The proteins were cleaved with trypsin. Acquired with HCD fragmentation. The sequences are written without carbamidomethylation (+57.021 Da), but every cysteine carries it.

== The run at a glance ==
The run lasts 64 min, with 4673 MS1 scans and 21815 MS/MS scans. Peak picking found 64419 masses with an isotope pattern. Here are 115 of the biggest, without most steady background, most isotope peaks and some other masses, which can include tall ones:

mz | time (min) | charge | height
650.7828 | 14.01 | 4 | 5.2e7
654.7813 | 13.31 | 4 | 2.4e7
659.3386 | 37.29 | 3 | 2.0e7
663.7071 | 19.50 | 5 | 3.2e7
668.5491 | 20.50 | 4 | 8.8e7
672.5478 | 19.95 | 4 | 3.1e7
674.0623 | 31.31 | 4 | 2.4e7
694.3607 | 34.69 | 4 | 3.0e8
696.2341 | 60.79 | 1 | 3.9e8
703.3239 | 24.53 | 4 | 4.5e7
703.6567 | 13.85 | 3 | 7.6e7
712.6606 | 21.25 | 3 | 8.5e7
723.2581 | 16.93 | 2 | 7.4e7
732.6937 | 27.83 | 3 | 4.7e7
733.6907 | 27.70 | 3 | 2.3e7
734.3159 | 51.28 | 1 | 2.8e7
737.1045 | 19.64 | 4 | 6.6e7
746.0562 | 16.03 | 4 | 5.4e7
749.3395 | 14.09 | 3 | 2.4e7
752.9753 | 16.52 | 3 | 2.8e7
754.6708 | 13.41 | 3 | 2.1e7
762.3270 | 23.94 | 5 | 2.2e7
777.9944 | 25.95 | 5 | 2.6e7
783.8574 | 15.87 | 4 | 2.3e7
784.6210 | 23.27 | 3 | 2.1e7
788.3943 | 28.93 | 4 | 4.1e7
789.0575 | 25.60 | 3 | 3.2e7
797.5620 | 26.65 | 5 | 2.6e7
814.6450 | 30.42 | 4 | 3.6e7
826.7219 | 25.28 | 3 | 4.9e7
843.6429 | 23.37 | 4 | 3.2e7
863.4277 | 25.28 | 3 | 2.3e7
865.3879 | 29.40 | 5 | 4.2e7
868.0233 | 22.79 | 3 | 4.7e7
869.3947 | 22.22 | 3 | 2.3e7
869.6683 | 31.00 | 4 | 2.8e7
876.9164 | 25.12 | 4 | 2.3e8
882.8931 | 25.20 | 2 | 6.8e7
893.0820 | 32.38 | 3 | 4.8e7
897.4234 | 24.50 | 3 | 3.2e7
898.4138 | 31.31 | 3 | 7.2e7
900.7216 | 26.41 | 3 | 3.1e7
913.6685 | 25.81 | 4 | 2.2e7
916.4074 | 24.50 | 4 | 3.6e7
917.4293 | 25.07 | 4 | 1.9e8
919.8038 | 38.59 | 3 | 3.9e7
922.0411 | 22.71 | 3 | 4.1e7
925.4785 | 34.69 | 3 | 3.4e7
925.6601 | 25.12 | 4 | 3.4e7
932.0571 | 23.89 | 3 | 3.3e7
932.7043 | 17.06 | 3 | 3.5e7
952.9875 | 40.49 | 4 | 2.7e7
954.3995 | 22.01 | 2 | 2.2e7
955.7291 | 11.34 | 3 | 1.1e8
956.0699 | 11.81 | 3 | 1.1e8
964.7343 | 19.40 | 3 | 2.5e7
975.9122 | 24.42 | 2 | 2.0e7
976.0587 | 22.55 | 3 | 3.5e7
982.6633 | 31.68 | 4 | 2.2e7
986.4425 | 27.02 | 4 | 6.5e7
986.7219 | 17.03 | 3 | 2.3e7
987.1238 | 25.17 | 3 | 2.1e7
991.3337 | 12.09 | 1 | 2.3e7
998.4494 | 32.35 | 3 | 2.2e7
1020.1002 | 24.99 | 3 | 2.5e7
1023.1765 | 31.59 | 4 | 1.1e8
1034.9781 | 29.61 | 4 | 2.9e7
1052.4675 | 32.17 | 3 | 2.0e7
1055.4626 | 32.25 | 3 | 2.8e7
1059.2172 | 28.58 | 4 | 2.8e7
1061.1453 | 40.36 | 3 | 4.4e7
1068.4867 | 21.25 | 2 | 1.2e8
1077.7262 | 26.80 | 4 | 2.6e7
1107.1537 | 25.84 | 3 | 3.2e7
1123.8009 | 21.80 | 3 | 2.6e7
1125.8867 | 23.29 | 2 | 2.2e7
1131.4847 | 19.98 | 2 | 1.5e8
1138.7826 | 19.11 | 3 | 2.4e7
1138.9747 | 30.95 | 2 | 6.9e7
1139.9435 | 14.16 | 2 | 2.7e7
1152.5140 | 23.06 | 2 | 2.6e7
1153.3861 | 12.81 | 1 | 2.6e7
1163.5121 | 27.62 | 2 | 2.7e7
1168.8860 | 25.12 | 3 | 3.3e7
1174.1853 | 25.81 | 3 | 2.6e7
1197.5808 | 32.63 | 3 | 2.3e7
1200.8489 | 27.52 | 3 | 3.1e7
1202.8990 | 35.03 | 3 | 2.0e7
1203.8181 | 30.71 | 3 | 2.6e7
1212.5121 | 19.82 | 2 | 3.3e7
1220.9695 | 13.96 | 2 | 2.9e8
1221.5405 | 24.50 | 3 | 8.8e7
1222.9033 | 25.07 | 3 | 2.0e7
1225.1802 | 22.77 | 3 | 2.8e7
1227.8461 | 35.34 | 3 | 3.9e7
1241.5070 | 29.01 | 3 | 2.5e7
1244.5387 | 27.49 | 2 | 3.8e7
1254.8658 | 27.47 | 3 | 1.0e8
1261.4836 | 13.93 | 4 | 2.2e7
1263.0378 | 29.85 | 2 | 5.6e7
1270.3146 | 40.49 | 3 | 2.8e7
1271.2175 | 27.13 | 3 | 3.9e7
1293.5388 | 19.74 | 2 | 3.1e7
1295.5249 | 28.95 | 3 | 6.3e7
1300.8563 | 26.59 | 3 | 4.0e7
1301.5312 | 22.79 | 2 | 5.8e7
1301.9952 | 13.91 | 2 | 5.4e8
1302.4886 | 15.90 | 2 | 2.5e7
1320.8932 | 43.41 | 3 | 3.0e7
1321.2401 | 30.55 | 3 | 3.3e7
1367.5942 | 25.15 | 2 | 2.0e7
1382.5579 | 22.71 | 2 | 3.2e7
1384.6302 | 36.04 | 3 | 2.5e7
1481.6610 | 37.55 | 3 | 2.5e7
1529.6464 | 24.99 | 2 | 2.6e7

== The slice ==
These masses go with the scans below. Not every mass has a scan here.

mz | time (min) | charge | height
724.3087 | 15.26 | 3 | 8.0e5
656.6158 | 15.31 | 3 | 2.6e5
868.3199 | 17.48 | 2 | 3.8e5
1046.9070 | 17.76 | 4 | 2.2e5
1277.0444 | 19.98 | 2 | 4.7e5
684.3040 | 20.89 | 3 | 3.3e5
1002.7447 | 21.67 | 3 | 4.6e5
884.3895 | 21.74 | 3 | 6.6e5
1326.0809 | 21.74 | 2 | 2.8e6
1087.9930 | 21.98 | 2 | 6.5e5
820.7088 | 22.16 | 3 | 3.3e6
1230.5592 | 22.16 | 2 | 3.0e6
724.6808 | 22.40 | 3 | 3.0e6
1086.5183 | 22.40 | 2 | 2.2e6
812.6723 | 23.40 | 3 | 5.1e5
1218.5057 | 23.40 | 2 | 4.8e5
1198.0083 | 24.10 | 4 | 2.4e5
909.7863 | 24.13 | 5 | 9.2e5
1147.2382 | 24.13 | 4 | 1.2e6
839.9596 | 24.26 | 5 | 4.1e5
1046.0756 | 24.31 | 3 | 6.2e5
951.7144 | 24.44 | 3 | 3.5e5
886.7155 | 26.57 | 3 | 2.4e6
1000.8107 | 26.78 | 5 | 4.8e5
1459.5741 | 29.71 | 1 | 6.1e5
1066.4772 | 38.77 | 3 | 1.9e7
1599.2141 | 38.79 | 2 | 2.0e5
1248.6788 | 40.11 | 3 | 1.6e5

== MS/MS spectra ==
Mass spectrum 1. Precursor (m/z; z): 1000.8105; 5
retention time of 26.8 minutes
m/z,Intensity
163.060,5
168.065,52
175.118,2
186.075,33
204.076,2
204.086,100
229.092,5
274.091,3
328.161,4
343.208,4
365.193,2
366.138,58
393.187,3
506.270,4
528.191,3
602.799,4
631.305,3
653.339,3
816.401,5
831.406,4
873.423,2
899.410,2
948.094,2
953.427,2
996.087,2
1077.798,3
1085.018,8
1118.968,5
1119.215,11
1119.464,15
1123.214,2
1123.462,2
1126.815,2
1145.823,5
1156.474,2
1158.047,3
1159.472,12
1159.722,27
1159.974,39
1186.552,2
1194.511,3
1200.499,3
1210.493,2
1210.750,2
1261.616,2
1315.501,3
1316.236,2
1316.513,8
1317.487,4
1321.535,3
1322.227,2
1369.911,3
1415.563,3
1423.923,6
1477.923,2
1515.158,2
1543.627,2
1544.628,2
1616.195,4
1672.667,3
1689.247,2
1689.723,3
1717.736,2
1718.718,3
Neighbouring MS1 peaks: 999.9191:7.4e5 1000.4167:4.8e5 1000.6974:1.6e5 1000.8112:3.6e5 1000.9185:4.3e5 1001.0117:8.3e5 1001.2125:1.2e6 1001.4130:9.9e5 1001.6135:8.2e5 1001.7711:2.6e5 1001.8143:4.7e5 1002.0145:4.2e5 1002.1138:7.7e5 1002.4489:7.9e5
Call: unidentified

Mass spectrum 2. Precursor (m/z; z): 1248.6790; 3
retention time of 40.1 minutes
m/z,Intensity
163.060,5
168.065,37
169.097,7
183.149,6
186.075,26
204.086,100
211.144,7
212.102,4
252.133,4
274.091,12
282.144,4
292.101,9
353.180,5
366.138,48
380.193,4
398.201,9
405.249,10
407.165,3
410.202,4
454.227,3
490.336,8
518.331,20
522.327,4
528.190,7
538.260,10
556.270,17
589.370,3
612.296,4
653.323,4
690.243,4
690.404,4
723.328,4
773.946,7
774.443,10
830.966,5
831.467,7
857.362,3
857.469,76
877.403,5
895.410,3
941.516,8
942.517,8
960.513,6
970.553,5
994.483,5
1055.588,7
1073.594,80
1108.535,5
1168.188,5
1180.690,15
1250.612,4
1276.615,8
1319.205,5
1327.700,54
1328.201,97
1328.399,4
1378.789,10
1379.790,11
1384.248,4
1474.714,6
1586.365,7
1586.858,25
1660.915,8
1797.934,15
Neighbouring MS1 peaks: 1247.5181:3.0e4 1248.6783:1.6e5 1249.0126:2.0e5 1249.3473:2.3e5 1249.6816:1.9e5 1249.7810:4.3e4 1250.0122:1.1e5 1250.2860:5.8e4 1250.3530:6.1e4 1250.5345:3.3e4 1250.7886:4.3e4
Call: TSFLHLLHQNSFATGLTATVGVDFRVKTLLVDNK via the M+1 peak (confidence 0.25); alternatively TSFLHLLHQNSFATGLTATVGVDFRVKTLLVDN[Deamidated]K (confidence 0.15)
A deamidated peptide is hard to tell from a heavier isotope of the unmodified one.
Fragment matches (first sequence): 773.946 y13(2+), 1073.594 y20(2+), 774.443 y13(2+) iso1

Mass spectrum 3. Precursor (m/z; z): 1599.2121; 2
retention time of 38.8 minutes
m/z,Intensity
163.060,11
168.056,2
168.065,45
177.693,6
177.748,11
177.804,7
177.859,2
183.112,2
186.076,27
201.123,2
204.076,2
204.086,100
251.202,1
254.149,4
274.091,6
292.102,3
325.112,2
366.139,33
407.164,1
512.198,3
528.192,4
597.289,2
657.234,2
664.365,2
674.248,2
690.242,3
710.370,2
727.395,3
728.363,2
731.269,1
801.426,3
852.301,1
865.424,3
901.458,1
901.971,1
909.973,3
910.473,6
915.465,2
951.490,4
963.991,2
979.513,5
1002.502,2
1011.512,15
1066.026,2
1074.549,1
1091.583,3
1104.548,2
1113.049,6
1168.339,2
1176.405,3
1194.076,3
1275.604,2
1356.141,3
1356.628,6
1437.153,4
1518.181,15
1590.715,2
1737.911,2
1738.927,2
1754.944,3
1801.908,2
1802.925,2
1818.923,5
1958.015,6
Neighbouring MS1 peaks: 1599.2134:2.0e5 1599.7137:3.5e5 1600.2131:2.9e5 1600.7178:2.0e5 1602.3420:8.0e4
Call: LSALDNLLNHSSM[Oxidation]FLK carrying about 1378 Da of N-glycan of unsettled composition (confidence 0.90)
Fragment matches: 728.363 y6, 865.424 y7, 201.123 b2, 727.395 b7, 1091.583 b10, 664.365 y6-CH4SO, 801.426 y7-CH4SO, 915.465 y8-CH4SO, 183.112 b2-H2O, 254.149 b3-H2O, 597.289 b6-NH3, 710.370 b7-NH3, 1074.549 b10-NH3, 168.065 oxonium HexNAc-2H2O, 186.076 oxonium HexNAc-H2O, 204.086 oxonium HexNAc, 366.139 oxonium HexHexNAc, 528.192 oxonium Hex2HexNAc, 909.973 Y0(2+), 1011.512 Y1(2+), 1113.049 Y2(2+), 1194.076 Y3(2+), 1356.141 Y5(2+), 1818.923 Y0, 910.473 Y0(2+) iso1

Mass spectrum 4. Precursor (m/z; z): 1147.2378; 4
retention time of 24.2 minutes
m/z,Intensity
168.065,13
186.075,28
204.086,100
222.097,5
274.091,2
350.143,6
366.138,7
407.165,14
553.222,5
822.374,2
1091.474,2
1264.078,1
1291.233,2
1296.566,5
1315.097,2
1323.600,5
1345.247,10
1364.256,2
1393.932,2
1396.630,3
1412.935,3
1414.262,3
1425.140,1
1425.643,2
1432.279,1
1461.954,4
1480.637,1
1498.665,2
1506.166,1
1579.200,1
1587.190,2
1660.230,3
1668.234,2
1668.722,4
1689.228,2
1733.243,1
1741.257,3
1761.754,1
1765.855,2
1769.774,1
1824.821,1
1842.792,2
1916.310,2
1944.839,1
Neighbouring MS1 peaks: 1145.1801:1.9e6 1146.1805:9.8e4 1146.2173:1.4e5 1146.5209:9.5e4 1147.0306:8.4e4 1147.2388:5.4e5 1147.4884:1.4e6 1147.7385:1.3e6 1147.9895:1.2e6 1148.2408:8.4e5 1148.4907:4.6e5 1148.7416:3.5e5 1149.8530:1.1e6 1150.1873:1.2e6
Call: none found

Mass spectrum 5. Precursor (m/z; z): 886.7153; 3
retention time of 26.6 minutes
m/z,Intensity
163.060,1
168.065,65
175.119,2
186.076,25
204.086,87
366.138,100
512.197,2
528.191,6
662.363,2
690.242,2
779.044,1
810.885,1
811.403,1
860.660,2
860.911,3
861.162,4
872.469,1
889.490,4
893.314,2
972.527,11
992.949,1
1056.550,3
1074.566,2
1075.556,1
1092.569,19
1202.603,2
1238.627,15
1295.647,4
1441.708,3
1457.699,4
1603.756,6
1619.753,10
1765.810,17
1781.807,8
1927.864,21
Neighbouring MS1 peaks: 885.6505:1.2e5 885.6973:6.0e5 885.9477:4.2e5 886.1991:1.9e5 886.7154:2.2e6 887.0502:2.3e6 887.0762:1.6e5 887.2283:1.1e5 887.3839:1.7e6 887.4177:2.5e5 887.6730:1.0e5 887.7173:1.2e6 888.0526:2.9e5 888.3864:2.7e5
Call: N[Glycan:HexNAc4Hex5Fuc1]ISVMLGR (confidence 0.90)
Fragment matches: 175.119 y1, 662.363 y6, 168.065 oxonium HexNAc-2H2O, 186.076 oxonium HexNAc-H2O, 204.086 oxonium HexNAc, 366.138 oxonium HexHexNAc, 512.197 oxonium HexHexNAcFuc, 528.191 oxonium Hex2HexNAc, 889.490 Y0, 1092.569 Y1, 1238.627 Y1+Fuc, 1295.647 Y2, 1441.708 Y2+Fuc, 1457.699 Y3, 1619.753 Y4, 1781.807 Y5

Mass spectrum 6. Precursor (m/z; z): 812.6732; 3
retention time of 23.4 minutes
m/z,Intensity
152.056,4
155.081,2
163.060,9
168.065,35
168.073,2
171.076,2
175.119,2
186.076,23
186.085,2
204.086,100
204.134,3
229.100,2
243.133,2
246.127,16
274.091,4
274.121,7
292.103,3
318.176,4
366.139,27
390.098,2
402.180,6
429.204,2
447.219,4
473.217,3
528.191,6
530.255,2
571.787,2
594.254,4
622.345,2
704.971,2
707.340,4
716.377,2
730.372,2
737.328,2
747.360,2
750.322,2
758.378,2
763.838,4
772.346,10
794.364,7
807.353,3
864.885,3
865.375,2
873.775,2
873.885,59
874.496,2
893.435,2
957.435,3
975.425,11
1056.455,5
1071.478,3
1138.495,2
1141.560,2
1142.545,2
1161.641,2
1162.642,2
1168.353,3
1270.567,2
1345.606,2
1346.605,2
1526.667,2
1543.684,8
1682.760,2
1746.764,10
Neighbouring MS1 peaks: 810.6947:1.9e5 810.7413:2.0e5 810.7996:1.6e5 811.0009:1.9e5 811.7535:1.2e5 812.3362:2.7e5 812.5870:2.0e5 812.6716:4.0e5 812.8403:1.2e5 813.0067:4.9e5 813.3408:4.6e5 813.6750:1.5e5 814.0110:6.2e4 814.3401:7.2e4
Call: CIQANYSLM[Oxidation]ENGK with an N-glycan of about 892 Da, composition not settled (confidence 0.90)
Fragment matches: 204.134 y2, 318.176 y3, 447.219 y4, 594.254 y5, 707.340 y6, 794.364 y7, 957.435 y8, 1071.478 y9, 1270.567 y11, 274.121 b2, 402.180 b3, 473.217 b4, 750.322 b6, 429.204 y4-H2O, 530.255 y5-CH4SO, 730.372 y7-CH4SO, 893.435 y8-CH4SO, 246.127 a2, 168.065 oxonium HexNAc-2H2O, 186.076 oxonium HexNAc-H2O, 204.086 oxonium HexNAc, 366.139 oxonium HexHexNAc, 528.191 oxonium Hex2HexNAc, 772.346 Y0(2+), 873.885 Y1(2+), 975.425 Y2(2+), 1056.455 Y3(2+), 1543.684 Y0, 1746.764 Y1, 186.085 internal AN

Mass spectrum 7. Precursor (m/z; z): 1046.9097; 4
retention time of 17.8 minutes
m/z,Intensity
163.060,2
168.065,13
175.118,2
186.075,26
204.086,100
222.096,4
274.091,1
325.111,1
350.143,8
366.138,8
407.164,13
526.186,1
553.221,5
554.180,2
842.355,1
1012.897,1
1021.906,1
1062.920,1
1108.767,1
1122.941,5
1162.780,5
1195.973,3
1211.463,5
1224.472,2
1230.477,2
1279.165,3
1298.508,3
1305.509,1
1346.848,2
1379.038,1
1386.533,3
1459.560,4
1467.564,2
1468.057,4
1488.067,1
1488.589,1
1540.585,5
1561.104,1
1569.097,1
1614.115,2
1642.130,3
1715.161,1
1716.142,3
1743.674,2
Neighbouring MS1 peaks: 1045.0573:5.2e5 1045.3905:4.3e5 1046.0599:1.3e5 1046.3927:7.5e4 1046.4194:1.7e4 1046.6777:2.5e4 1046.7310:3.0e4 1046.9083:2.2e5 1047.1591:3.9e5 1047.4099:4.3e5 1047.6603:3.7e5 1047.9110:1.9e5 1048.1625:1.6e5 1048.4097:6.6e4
Call: none found

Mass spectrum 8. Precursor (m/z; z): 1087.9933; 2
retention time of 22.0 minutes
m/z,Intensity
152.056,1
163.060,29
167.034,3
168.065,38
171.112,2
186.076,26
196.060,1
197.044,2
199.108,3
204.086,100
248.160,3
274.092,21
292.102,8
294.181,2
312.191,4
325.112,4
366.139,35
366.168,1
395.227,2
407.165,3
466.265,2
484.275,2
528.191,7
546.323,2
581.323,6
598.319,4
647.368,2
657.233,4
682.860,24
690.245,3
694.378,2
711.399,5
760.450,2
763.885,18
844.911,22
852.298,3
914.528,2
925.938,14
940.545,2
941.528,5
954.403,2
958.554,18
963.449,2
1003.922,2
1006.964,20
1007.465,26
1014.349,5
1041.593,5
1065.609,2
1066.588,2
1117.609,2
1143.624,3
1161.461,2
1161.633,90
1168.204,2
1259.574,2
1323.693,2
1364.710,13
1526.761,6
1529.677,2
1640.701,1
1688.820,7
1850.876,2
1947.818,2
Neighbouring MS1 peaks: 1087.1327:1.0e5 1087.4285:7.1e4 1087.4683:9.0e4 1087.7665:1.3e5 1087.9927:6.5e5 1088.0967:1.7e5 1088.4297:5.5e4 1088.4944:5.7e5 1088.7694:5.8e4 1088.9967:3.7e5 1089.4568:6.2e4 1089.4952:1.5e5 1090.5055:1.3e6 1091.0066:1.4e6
Call: TPLTANITK carrying about 1216 Da of N-glycan of unsettled composition (confidence 0.90)
Fragment matches: 248.160 y2, 546.323 y5, 647.368 y6, 760.450 y7, 199.108 b2, 312.191 b3, 484.275 b5, 598.319 b6, 711.399 b7, 294.181 b3-H2O, 395.227 b4-H2O, 466.265 b5-H2O, 694.378 b7-NH3, 171.112 a2, 168.065 oxonium HexNAc-2H2O, 186.076 oxonium HexNAc-H2O, 204.086 oxonium HexNAc, 366.139 oxonium HexHexNAc, 528.191 oxonium Hex2HexNAc, 581.323 Y1(2+), 682.860 Y2(2+), 763.885 Y3(2+), 844.911 Y4(2+), 925.938 Y5(2+), 958.554 Y0, 1161.633 Y1, 1364.710 Y2, 1526.761 Y3, 1688.820 Y4, 1850.876 Y5

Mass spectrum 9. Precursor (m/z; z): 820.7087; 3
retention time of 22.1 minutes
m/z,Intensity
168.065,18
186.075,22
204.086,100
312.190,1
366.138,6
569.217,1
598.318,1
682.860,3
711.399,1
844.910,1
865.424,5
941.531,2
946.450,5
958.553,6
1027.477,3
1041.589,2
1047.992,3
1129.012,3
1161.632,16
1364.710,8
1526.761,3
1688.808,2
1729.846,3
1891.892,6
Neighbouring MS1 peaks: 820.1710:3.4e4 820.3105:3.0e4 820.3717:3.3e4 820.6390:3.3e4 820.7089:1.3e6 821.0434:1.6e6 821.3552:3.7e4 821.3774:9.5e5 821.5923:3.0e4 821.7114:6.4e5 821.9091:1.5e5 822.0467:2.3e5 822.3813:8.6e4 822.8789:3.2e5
Call: TPLTAN[Glycan:HexNAc5Hex3]ITK (confidence 0.90)
Fragment matches: 312.190 b3, 598.318 b6, 711.399 b7, 168.065 oxonium HexNAc-2H2O, 186.075 oxonium HexNAc-H2O, 204.086 oxonium HexNAc, 366.138 oxonium HexHexNAc, 682.860 Y2(2+), 844.910 Y4(2+), 958.553 Y0, 1161.632 Y1, 1364.710 Y2, 1526.761 Y3, 1688.808 Y4

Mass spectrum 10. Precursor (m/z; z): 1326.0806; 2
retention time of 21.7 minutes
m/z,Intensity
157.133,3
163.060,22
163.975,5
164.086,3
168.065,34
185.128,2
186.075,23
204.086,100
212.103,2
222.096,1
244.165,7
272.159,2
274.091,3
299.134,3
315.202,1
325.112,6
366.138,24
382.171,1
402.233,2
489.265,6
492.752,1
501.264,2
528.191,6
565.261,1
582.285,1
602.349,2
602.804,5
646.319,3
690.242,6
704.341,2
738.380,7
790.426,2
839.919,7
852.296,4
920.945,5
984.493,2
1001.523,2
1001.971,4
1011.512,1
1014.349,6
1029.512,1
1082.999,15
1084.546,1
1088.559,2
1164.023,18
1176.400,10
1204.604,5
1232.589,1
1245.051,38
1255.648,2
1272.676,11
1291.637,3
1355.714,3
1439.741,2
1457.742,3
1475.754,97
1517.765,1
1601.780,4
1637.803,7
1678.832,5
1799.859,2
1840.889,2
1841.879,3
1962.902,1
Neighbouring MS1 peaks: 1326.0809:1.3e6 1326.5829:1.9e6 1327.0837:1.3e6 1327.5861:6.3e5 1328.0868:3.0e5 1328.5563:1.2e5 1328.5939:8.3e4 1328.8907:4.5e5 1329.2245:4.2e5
Call: ALSPNSTISSAPK, glycosylated (about 1378 Da of glycan, composition uncertain) (confidence 0.90)
Fragment matches: 244.165 y2, 315.202 y3, 402.233 y4, 489.265 y5, 602.349 y6, 790.426 y8, 1001.523 y10, 501.264 y10(2+), 1088.559 y11, 185.128 b2, 272.159 b3, 1029.512 b11, 984.493 y10-NH3, 492.752 y10-NH3(2+), 1011.512 b11-H2O, 157.133 a2, 168.065 oxonium HexNAc-2H2O, 186.075 oxonium HexNAc-H2O, 204.086 oxonium HexNAc, 366.138 oxonium HexHexNAc, 528.191 oxonium Hex2HexNAc, 738.380 Y1(2+), 839.919 Y2(2+), 920.945 Y3(2+), 1001.971 Y4(2+), 1082.999 Y5(2+), 1272.676 Y0, 1475.754 Y1, 1678.832 Y2, 1840.889 Y3, 212.103 internal PN, 299.134 internal SPN, 1841.879 Y3 iso1

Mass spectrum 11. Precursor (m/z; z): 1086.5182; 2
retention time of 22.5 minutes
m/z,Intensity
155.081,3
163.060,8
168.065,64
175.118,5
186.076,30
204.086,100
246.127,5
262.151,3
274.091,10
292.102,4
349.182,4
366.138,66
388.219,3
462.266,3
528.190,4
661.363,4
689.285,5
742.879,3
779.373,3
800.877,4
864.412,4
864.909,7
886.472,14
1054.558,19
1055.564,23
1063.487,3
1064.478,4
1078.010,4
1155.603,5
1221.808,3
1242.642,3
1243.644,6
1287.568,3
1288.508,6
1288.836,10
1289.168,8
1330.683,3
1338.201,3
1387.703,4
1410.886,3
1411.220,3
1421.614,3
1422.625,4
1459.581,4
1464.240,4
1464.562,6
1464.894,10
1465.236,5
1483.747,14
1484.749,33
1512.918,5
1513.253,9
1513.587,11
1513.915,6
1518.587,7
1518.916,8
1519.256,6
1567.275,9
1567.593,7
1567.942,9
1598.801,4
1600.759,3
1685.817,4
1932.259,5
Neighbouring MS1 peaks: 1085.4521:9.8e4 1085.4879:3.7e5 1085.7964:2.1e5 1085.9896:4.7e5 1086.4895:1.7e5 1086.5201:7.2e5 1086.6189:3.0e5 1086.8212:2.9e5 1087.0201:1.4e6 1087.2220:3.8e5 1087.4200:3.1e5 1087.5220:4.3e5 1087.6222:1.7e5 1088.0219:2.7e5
Call: ASSGGQSNPGSSTPAPGAAQLSSR (confidence 0.90)
Fragment matches: 175.118 y1, 262.151 y2, 349.182 y3, 462.266 y4, 661.363 y6, 886.472 y9, 1054.558 y11, 1155.603 y12, 1242.642 y13, 1483.747 y16, 689.285 b8, 1422.625 b17-H2O, 1078.010 prec-NH3(2+), 1055.564 y11 iso1

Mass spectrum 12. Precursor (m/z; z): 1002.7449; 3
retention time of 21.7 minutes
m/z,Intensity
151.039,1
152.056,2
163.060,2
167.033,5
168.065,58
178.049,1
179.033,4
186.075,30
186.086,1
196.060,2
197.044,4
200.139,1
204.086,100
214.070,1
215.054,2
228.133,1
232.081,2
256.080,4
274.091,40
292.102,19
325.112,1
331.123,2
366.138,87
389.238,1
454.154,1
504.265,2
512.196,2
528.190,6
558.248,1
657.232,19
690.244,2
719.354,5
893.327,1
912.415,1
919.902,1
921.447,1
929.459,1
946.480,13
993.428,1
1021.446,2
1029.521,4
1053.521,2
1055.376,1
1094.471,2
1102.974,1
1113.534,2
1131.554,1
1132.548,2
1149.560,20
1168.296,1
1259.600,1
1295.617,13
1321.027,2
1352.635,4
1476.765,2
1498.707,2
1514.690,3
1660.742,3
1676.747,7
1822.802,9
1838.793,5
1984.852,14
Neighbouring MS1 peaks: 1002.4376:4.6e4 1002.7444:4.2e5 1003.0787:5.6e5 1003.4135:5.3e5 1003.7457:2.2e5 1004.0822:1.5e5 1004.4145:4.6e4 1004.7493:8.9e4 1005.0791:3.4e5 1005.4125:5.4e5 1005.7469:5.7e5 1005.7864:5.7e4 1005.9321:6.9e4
Call: N[Glycan:HexNAc4Hex5Fuc1NeuAc1]ISQDLEK (confidence 0.90)
Fragment matches: 389.238 y3, 504.265 y4, 719.354 y6, 228.133 b2, 558.248 b5, 200.139 a2, 168.065 oxonium HexNAc-2H2O, 186.075 oxonium HexNAc-H2O, 204.086 oxonium HexNAc, 274.091 oxonium NeuAc-H2O, 292.102 oxonium NeuAc, 366.138 oxonium HexHexNAc, 512.196 oxonium HexHexNAcFuc, 528.190 oxonium Hex2HexNAc, 657.232 oxonium HexHexNAcNeuAc, 919.902 Y5(2+), 946.480 Y0, 1149.560 Y1, 1295.617 Y1+Fuc, 1352.635 Y2, 1498.707 Y2+Fuc, 1514.690 Y3, 1676.747 Y4, 1838.793 Y5, 331.123 internal SQD

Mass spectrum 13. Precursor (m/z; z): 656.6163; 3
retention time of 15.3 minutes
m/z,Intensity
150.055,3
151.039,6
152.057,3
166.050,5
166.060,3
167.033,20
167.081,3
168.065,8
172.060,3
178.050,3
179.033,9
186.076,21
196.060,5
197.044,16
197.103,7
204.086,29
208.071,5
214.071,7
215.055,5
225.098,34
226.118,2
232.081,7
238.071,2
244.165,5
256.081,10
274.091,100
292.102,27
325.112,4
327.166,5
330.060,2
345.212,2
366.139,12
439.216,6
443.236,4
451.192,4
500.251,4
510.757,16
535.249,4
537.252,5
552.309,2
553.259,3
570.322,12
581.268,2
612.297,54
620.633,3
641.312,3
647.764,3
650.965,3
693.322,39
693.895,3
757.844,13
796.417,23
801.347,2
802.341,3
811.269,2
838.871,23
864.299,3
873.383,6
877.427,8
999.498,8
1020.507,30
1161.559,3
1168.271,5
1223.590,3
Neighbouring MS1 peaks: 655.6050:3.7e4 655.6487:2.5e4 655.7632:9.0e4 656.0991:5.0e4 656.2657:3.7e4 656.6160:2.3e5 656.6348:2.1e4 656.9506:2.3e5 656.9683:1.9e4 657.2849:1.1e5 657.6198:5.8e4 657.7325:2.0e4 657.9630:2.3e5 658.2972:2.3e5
Call: SHPEPQTPK and O-linked sugar of composition HexNAc1Hex1NeuAc2 (+947.323 Da), position not fixed by the fragments (confidence 0.90)
Fragment matches: 244.165 y2, 345.212 y3, 570.322 y5, 796.417 y7, 225.098 b2, 451.192 b4, 552.309 y5-H2O, 197.103 a2, 168.065 oxonium HexNAc-2H2O, 186.076 oxonium HexNAc-H2O, 204.086 oxonium HexNAc, 274.091 oxonium NeuAc-H2O, 292.102 oxonium NeuAc, 366.139 oxonium HexHexNAc, 510.757 Y0(2+), 612.297 Y1(2+), 1020.507 Y0, 1223.590 Y1, 226.118 internal PQ, 327.166 internal PQT, 553.259 internal PEPQT

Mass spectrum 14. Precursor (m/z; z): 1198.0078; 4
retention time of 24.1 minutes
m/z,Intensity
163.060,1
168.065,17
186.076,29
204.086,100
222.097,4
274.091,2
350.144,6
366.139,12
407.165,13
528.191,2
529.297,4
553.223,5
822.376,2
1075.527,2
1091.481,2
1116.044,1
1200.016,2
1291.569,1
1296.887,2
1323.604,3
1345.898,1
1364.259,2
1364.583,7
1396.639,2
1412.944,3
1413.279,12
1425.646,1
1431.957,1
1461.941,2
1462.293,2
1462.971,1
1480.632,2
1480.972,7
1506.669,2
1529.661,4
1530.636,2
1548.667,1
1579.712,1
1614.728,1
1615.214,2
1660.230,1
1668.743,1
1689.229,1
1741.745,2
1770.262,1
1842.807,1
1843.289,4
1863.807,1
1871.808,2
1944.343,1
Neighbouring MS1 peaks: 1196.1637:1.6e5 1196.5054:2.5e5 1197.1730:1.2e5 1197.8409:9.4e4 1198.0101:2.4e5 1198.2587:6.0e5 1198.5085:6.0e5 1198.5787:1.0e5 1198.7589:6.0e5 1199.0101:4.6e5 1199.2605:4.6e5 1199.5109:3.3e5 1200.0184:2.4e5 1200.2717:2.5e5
Call: none found

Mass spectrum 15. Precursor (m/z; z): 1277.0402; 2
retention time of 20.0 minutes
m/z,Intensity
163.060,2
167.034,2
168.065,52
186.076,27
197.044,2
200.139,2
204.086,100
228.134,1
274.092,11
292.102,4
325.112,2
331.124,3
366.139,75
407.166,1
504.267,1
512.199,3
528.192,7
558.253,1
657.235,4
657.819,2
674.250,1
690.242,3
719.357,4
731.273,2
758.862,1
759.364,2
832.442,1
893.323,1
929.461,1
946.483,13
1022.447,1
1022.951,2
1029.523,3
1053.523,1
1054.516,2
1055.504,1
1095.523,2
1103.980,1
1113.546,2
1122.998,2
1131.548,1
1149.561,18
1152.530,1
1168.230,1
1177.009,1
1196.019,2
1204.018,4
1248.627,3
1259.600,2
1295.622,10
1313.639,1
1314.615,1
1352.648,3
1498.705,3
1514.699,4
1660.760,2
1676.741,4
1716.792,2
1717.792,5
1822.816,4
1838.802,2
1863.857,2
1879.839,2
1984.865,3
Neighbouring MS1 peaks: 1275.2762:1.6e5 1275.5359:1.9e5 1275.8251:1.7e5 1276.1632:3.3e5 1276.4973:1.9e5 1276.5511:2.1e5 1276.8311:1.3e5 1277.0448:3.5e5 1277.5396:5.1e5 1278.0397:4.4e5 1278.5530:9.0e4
Call: NISQDLEK plus an N-glycan near 1607 Da; its composition is open (confidence 0.90)
Fragment matches: 504.267 y4, 719.357 y6, 832.442 y7, 228.134 b2, 558.253 b5, 200.139 a2, 168.065 oxonium HexNAc-2H2O, 186.076 oxonium HexNAc-H2O, 204.086 oxonium HexNAc, 366.139 oxonium HexHexNAc, 512.199 oxonium HexHexNAcFuc, 528.192 oxonium Hex2HexNAc, 946.483 Y0, 1149.561 Y1, 1295.622 Y1+Fuc, 1352.648 Y2, 1498.705 Y2+Fuc, 1514.699 Y3, 1676.741 Y4, 1838.802 Y5, 331.124 internal SQD

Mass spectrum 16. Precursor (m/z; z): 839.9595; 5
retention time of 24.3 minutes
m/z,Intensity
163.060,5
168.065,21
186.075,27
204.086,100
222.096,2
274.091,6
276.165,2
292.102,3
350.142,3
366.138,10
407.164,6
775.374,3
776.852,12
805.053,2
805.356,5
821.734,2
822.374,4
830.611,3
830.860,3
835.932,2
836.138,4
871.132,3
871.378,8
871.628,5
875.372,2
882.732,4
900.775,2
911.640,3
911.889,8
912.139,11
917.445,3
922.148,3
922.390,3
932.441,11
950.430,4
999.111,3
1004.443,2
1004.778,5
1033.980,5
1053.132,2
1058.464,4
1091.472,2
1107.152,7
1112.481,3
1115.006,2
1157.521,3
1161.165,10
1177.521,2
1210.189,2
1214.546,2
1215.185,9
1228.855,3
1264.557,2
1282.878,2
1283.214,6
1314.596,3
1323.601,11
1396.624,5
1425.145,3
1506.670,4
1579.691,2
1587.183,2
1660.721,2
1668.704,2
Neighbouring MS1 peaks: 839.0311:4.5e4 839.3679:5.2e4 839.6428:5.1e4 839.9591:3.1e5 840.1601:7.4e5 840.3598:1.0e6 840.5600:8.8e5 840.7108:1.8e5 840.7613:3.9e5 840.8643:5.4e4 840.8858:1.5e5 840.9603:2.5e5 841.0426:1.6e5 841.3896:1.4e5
Call: none found

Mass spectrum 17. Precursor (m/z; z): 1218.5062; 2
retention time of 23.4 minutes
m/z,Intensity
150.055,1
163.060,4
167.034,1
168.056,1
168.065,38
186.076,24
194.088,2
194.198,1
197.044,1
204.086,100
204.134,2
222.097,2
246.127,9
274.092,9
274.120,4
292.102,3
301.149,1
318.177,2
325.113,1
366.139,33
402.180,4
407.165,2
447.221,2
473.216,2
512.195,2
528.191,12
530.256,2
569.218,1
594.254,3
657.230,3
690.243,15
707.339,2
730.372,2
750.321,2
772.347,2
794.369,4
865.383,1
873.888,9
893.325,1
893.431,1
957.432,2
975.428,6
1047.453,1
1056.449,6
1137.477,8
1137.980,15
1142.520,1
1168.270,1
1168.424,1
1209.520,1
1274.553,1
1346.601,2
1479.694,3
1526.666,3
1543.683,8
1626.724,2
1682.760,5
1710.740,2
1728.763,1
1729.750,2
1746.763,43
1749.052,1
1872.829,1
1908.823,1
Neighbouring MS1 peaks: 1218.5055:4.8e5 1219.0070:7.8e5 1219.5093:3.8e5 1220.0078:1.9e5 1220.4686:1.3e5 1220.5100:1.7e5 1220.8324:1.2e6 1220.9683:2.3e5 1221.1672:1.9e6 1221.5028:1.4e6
Call: CIQANYSLM[Oxidation]ENGK carrying about 892 Da of N-glycan of unsettled composition (confidence 0.90)
Fragment matches: 204.134 y2, 318.177 y3, 447.221 y4, 594.254 y5, 707.339 y6, 794.369 y7, 957.432 y8, 1142.520 y10, 274.120 b2, 402.180 b3, 473.216 b4, 750.321 b6, 301.149 y3-NH3, 530.256 y5-CH4SO, 730.372 y7-CH4SO, 893.431 y8-CH4SO, 246.127 a2, 168.065 oxonium HexNAc-2H2O, 186.076 oxonium HexNAc-H2O, 204.086 oxonium HexNAc, 366.139 oxonium HexHexNAc, 528.191 oxonium Hex2HexNAc, 772.347 Y0(2+), 873.888 Y1(2+), 975.428 Y2(2+), 1056.449 Y3(2+), 1137.477 Y4(2+), 1543.683 Y0, 1746.763 Y1, 1137.980 Y4(2+) iso1

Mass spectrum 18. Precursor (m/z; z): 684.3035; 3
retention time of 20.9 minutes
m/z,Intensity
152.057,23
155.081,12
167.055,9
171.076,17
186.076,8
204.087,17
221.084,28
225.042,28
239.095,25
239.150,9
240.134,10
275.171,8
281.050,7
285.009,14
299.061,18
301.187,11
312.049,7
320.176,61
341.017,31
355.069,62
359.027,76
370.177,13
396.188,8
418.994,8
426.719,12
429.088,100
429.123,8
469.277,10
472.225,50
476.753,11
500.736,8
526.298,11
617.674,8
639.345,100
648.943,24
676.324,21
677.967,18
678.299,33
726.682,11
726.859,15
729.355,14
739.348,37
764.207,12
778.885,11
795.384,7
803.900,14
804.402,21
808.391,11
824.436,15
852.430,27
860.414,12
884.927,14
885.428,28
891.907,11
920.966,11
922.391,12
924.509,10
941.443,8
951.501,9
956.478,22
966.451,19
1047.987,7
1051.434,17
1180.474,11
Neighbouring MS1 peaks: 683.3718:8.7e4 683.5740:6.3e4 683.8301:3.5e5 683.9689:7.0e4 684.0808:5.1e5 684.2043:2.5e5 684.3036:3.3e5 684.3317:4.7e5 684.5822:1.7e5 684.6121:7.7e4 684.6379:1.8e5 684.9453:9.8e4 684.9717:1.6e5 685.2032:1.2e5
Call: QKNSGQN[Deamidated]LEEDMGQSEQK (confidence 0.30); alternatively QKN[Deamidated]SGQNLEEDMGQSEQK (confidence 0.30)
These differ only in where the modification sits.
Fragment matches (first sequence): 275.171 y2, 676.324 y6, 922.391 y8, 1051.434 y9, 1180.474 y10, 500.736 b9(2+), 239.150 b2-H2O, 240.134 b2-NH3, 678.299 prec-H2O(3+)

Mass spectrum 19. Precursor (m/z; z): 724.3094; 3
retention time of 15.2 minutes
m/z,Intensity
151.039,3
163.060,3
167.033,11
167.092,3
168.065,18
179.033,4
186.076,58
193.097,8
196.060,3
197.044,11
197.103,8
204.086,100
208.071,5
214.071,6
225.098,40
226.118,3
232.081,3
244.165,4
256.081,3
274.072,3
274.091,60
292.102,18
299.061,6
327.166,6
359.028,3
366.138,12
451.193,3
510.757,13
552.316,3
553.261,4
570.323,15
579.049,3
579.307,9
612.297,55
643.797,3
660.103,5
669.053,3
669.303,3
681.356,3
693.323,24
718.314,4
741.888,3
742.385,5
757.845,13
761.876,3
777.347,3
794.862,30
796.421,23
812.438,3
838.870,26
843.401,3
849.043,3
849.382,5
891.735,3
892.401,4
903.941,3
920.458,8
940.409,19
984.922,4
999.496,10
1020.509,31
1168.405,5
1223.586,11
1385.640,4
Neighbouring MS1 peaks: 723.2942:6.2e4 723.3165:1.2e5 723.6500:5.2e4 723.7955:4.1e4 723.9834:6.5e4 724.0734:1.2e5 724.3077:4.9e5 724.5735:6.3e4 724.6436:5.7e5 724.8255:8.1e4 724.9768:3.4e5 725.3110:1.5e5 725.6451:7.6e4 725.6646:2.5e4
Call: no peptide assigned

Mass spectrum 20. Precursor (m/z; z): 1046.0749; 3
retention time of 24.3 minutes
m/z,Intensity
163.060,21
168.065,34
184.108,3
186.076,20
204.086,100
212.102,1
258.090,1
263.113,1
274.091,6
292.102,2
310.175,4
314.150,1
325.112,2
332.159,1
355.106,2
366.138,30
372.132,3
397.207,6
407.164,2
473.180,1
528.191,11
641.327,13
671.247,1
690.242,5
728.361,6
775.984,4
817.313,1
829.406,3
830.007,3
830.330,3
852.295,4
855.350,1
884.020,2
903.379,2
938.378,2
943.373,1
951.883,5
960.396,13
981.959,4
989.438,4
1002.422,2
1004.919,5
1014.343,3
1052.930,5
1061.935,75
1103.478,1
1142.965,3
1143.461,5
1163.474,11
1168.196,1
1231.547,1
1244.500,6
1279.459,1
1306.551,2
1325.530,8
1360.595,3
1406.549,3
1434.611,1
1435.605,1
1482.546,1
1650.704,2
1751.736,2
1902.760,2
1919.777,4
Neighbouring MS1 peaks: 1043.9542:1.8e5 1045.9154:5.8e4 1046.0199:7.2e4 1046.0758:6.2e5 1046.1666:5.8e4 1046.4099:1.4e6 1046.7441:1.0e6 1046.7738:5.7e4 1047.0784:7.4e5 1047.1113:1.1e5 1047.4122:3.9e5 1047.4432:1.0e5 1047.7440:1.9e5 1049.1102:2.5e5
Call: NPCTSEQNCTSPFSYK with an N-glycan of about 1216 Da, composition not settled (confidence 0.90)
Fragment matches: 310.175 y2, 397.207 y3, 641.327 y5, 728.361 y6, 829.406 y7, 989.438 y8, 1103.478 y9, 1231.547 y10, 903.379 y15(2+), 212.102 b2, 372.132 b3, 473.180 b4, 817.313 b7, 1279.459 b11, 355.106 b3-NH3, 671.247 b6-H2O, 184.108 a2, 168.065 oxonium HexNAc-2H2O, 186.076 oxonium HexNAc-H2O, 204.086 oxonium HexNAc, 366.138 oxonium HexHexNAc, 528.191 oxonium Hex2HexNAc, 775.984 Y2(3+), 830.007 Y3(3+), 884.020 Y4(3+), 960.396 Y0(2+), 1061.935 Y1(2+), 1163.474 Y2(2+), 1244.500 Y3(2+), 1325.530 Y4(2+), 1406.549 Y5(2+), 1919.777 Y0, 258.090 internal PC, 314.150 internal SPF-H2O, 332.159 internal SPF

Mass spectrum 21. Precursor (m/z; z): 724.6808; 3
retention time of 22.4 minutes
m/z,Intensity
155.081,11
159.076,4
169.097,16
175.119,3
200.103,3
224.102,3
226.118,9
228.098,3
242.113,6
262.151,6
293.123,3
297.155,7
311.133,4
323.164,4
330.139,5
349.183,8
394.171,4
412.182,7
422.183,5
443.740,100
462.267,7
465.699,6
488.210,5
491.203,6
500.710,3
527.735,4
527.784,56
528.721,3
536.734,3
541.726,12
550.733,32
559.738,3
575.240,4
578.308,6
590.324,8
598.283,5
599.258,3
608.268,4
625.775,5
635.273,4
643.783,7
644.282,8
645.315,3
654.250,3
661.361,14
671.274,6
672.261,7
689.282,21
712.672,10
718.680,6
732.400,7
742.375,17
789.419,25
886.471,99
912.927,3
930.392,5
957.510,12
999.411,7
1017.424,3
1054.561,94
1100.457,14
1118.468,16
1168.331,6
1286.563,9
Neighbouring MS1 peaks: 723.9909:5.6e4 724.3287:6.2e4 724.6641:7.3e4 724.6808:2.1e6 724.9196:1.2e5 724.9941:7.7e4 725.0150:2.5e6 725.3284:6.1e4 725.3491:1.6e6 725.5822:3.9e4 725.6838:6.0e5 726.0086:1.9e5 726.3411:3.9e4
The same neutral mass as scan 11, at another charge and at about the same time. Recurring here: that scan's b8, y1, y2, y3, y4, y6, y9 and y11.
Call: ASSGGQSNPGSSTPAPGAAQLSSR (confidence 0.99)
Fragment matches: 175.119 y1, 262.151 y2, 349.183 y3, 462.267 y4, 590.324 y5, 661.361 y6, 732.400 y7, 789.419 y8, 886.471 y9, 443.740 y9(2+), 957.510 y10, 1054.561 y11, 527.784 y11(2+), 578.308 y12(2+), 742.375 y16(2+), 159.076 b2, 488.210 b6, 575.240 b7, 689.282 b8, 930.392 b11, 1017.424 b12, 1118.468 b13, 1286.563 b15, 228.098 b3-H2O, 671.274 b8-H2O, 672.261 b8-NH3, 999.411 b12-H2O, 1100.457 b13-H2O, 718.680 prec-H2O(3+), 155.081 internal PG, 169.097 internal PA, 200.103 internal AQ, 224.102 internal PGS-H2O, 226.118 internal APG, 242.113 internal PGS, 297.155 internal APGA, 330.139 internal QSN

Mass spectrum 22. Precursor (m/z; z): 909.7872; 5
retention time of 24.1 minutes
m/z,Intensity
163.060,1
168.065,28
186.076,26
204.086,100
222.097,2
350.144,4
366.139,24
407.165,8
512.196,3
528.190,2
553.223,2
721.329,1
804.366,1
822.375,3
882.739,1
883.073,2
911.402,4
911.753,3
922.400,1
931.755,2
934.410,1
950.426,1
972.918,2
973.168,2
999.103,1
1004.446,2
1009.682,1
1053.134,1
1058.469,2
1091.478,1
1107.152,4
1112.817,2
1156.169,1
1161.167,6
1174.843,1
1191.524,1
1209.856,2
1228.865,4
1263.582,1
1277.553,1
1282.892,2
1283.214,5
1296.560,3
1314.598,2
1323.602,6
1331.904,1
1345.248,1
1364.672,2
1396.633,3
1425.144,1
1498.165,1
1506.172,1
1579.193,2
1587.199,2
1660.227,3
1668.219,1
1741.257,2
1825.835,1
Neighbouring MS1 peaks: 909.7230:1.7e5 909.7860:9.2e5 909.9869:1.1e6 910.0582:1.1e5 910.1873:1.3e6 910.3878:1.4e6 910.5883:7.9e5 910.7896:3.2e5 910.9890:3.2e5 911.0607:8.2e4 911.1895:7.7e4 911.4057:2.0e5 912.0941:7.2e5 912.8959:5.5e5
Call: none found

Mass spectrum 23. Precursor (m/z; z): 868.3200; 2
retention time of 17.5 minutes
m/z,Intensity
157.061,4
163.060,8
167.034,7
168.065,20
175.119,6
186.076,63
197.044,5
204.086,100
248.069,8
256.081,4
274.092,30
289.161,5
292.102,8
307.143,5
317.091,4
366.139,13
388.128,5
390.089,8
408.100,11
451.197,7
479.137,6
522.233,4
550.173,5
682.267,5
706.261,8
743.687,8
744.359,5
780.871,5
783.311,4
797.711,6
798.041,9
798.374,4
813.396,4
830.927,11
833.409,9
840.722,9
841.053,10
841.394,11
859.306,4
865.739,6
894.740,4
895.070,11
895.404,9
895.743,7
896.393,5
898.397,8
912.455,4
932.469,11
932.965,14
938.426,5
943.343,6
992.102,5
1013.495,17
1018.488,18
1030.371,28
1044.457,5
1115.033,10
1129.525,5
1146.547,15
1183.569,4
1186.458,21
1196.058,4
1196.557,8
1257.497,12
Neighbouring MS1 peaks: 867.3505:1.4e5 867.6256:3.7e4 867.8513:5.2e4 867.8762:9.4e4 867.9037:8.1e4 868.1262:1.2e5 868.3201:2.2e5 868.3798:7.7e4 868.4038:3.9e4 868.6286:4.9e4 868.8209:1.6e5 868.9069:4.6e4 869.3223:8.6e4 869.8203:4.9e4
Call: CSCAAGVSCTCAGSCK (confidence 0.99)
Fragment matches: 307.143 y2, 451.197 y4, 522.233 y5, 682.267 y6, 783.311 y7, 943.343 y8, 1030.371 y9, 1186.458 y11, 1257.497 y12, 248.069 b2, 408.100 b3, 479.137 b4, 550.173 b5, 706.261 b7, 390.089 b3-H2O, 859.306 prec-H2O(2+)

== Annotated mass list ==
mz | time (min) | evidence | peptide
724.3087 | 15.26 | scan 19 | no label
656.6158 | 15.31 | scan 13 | SHPEPQTPK with O-linked sugar of composition HexNAc1Hex1NeuAc2 (+947.323 Da) (unlocalised)
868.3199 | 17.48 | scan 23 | CSCAAGVSCTCAGSCK
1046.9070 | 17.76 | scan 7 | no label
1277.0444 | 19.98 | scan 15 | NISQDLEK with an N-glycan of about 1607 Da, composition not settled
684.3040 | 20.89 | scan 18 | QKNSGQN[Deamidated]LEEDMGQSEQK (only a guess)
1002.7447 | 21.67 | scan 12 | N[Glycan:HexNAc4Hex5Fuc1NeuAc1]ISQDLEK
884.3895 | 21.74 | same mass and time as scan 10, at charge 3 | ALSPNSTISSAPK with an N-glycan of about 1378 Da, composition not settled
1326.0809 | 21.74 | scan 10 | ALSPNSTISSAPK carrying about 1378 Da of N-glycan of unsettled composition
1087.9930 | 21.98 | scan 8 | TPLTANITK with an N-glycan of about 1216 Da, composition not settled
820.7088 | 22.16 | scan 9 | TPLTAN[Glycan:HexNAc5Hex3]ITK
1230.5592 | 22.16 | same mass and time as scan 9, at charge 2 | TPLTAN[Glycan:HexNAc5Hex3]ITK
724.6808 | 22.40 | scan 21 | ASSGGQSNPGSSTPAPGAAQLSSR
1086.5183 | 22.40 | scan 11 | ASSGGQSNPGSSTPAPGAAQLSSR
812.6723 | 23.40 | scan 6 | CIQANYSLM[Oxidation]ENGK plus an N-glycan near 892 Da; its composition is open
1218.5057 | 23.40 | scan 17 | CIQANYSLM[Oxidation]ENGK, glycosylated (about 892 Da of glycan, composition uncertain)
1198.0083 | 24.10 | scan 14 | no label
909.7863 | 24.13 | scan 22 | no label
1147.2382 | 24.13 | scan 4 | no label
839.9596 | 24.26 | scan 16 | no label
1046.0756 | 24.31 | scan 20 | NPCTSEQNCTSPFSYK with an N-glycan of about 1216 Da, composition not settled
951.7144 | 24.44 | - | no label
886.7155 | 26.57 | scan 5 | N[Glycan:HexNAc4Hex5Fuc1]ISVMLGR
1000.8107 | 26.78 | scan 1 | no label
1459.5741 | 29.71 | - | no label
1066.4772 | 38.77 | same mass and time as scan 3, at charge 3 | LSALDNLLNHSSM[Oxidation]FLK plus an N-glycan near 1378 Da; its composition is open
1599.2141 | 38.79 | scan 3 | LSALDNLLNHSSM[Oxidation]FLK carrying about 1378 Da of N-glycan of unsettled composition
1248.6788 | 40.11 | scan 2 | TSFLHLLHQNSFATGLTATVGVDFRVKTLLVDNK via the M+1 peak (only a guess)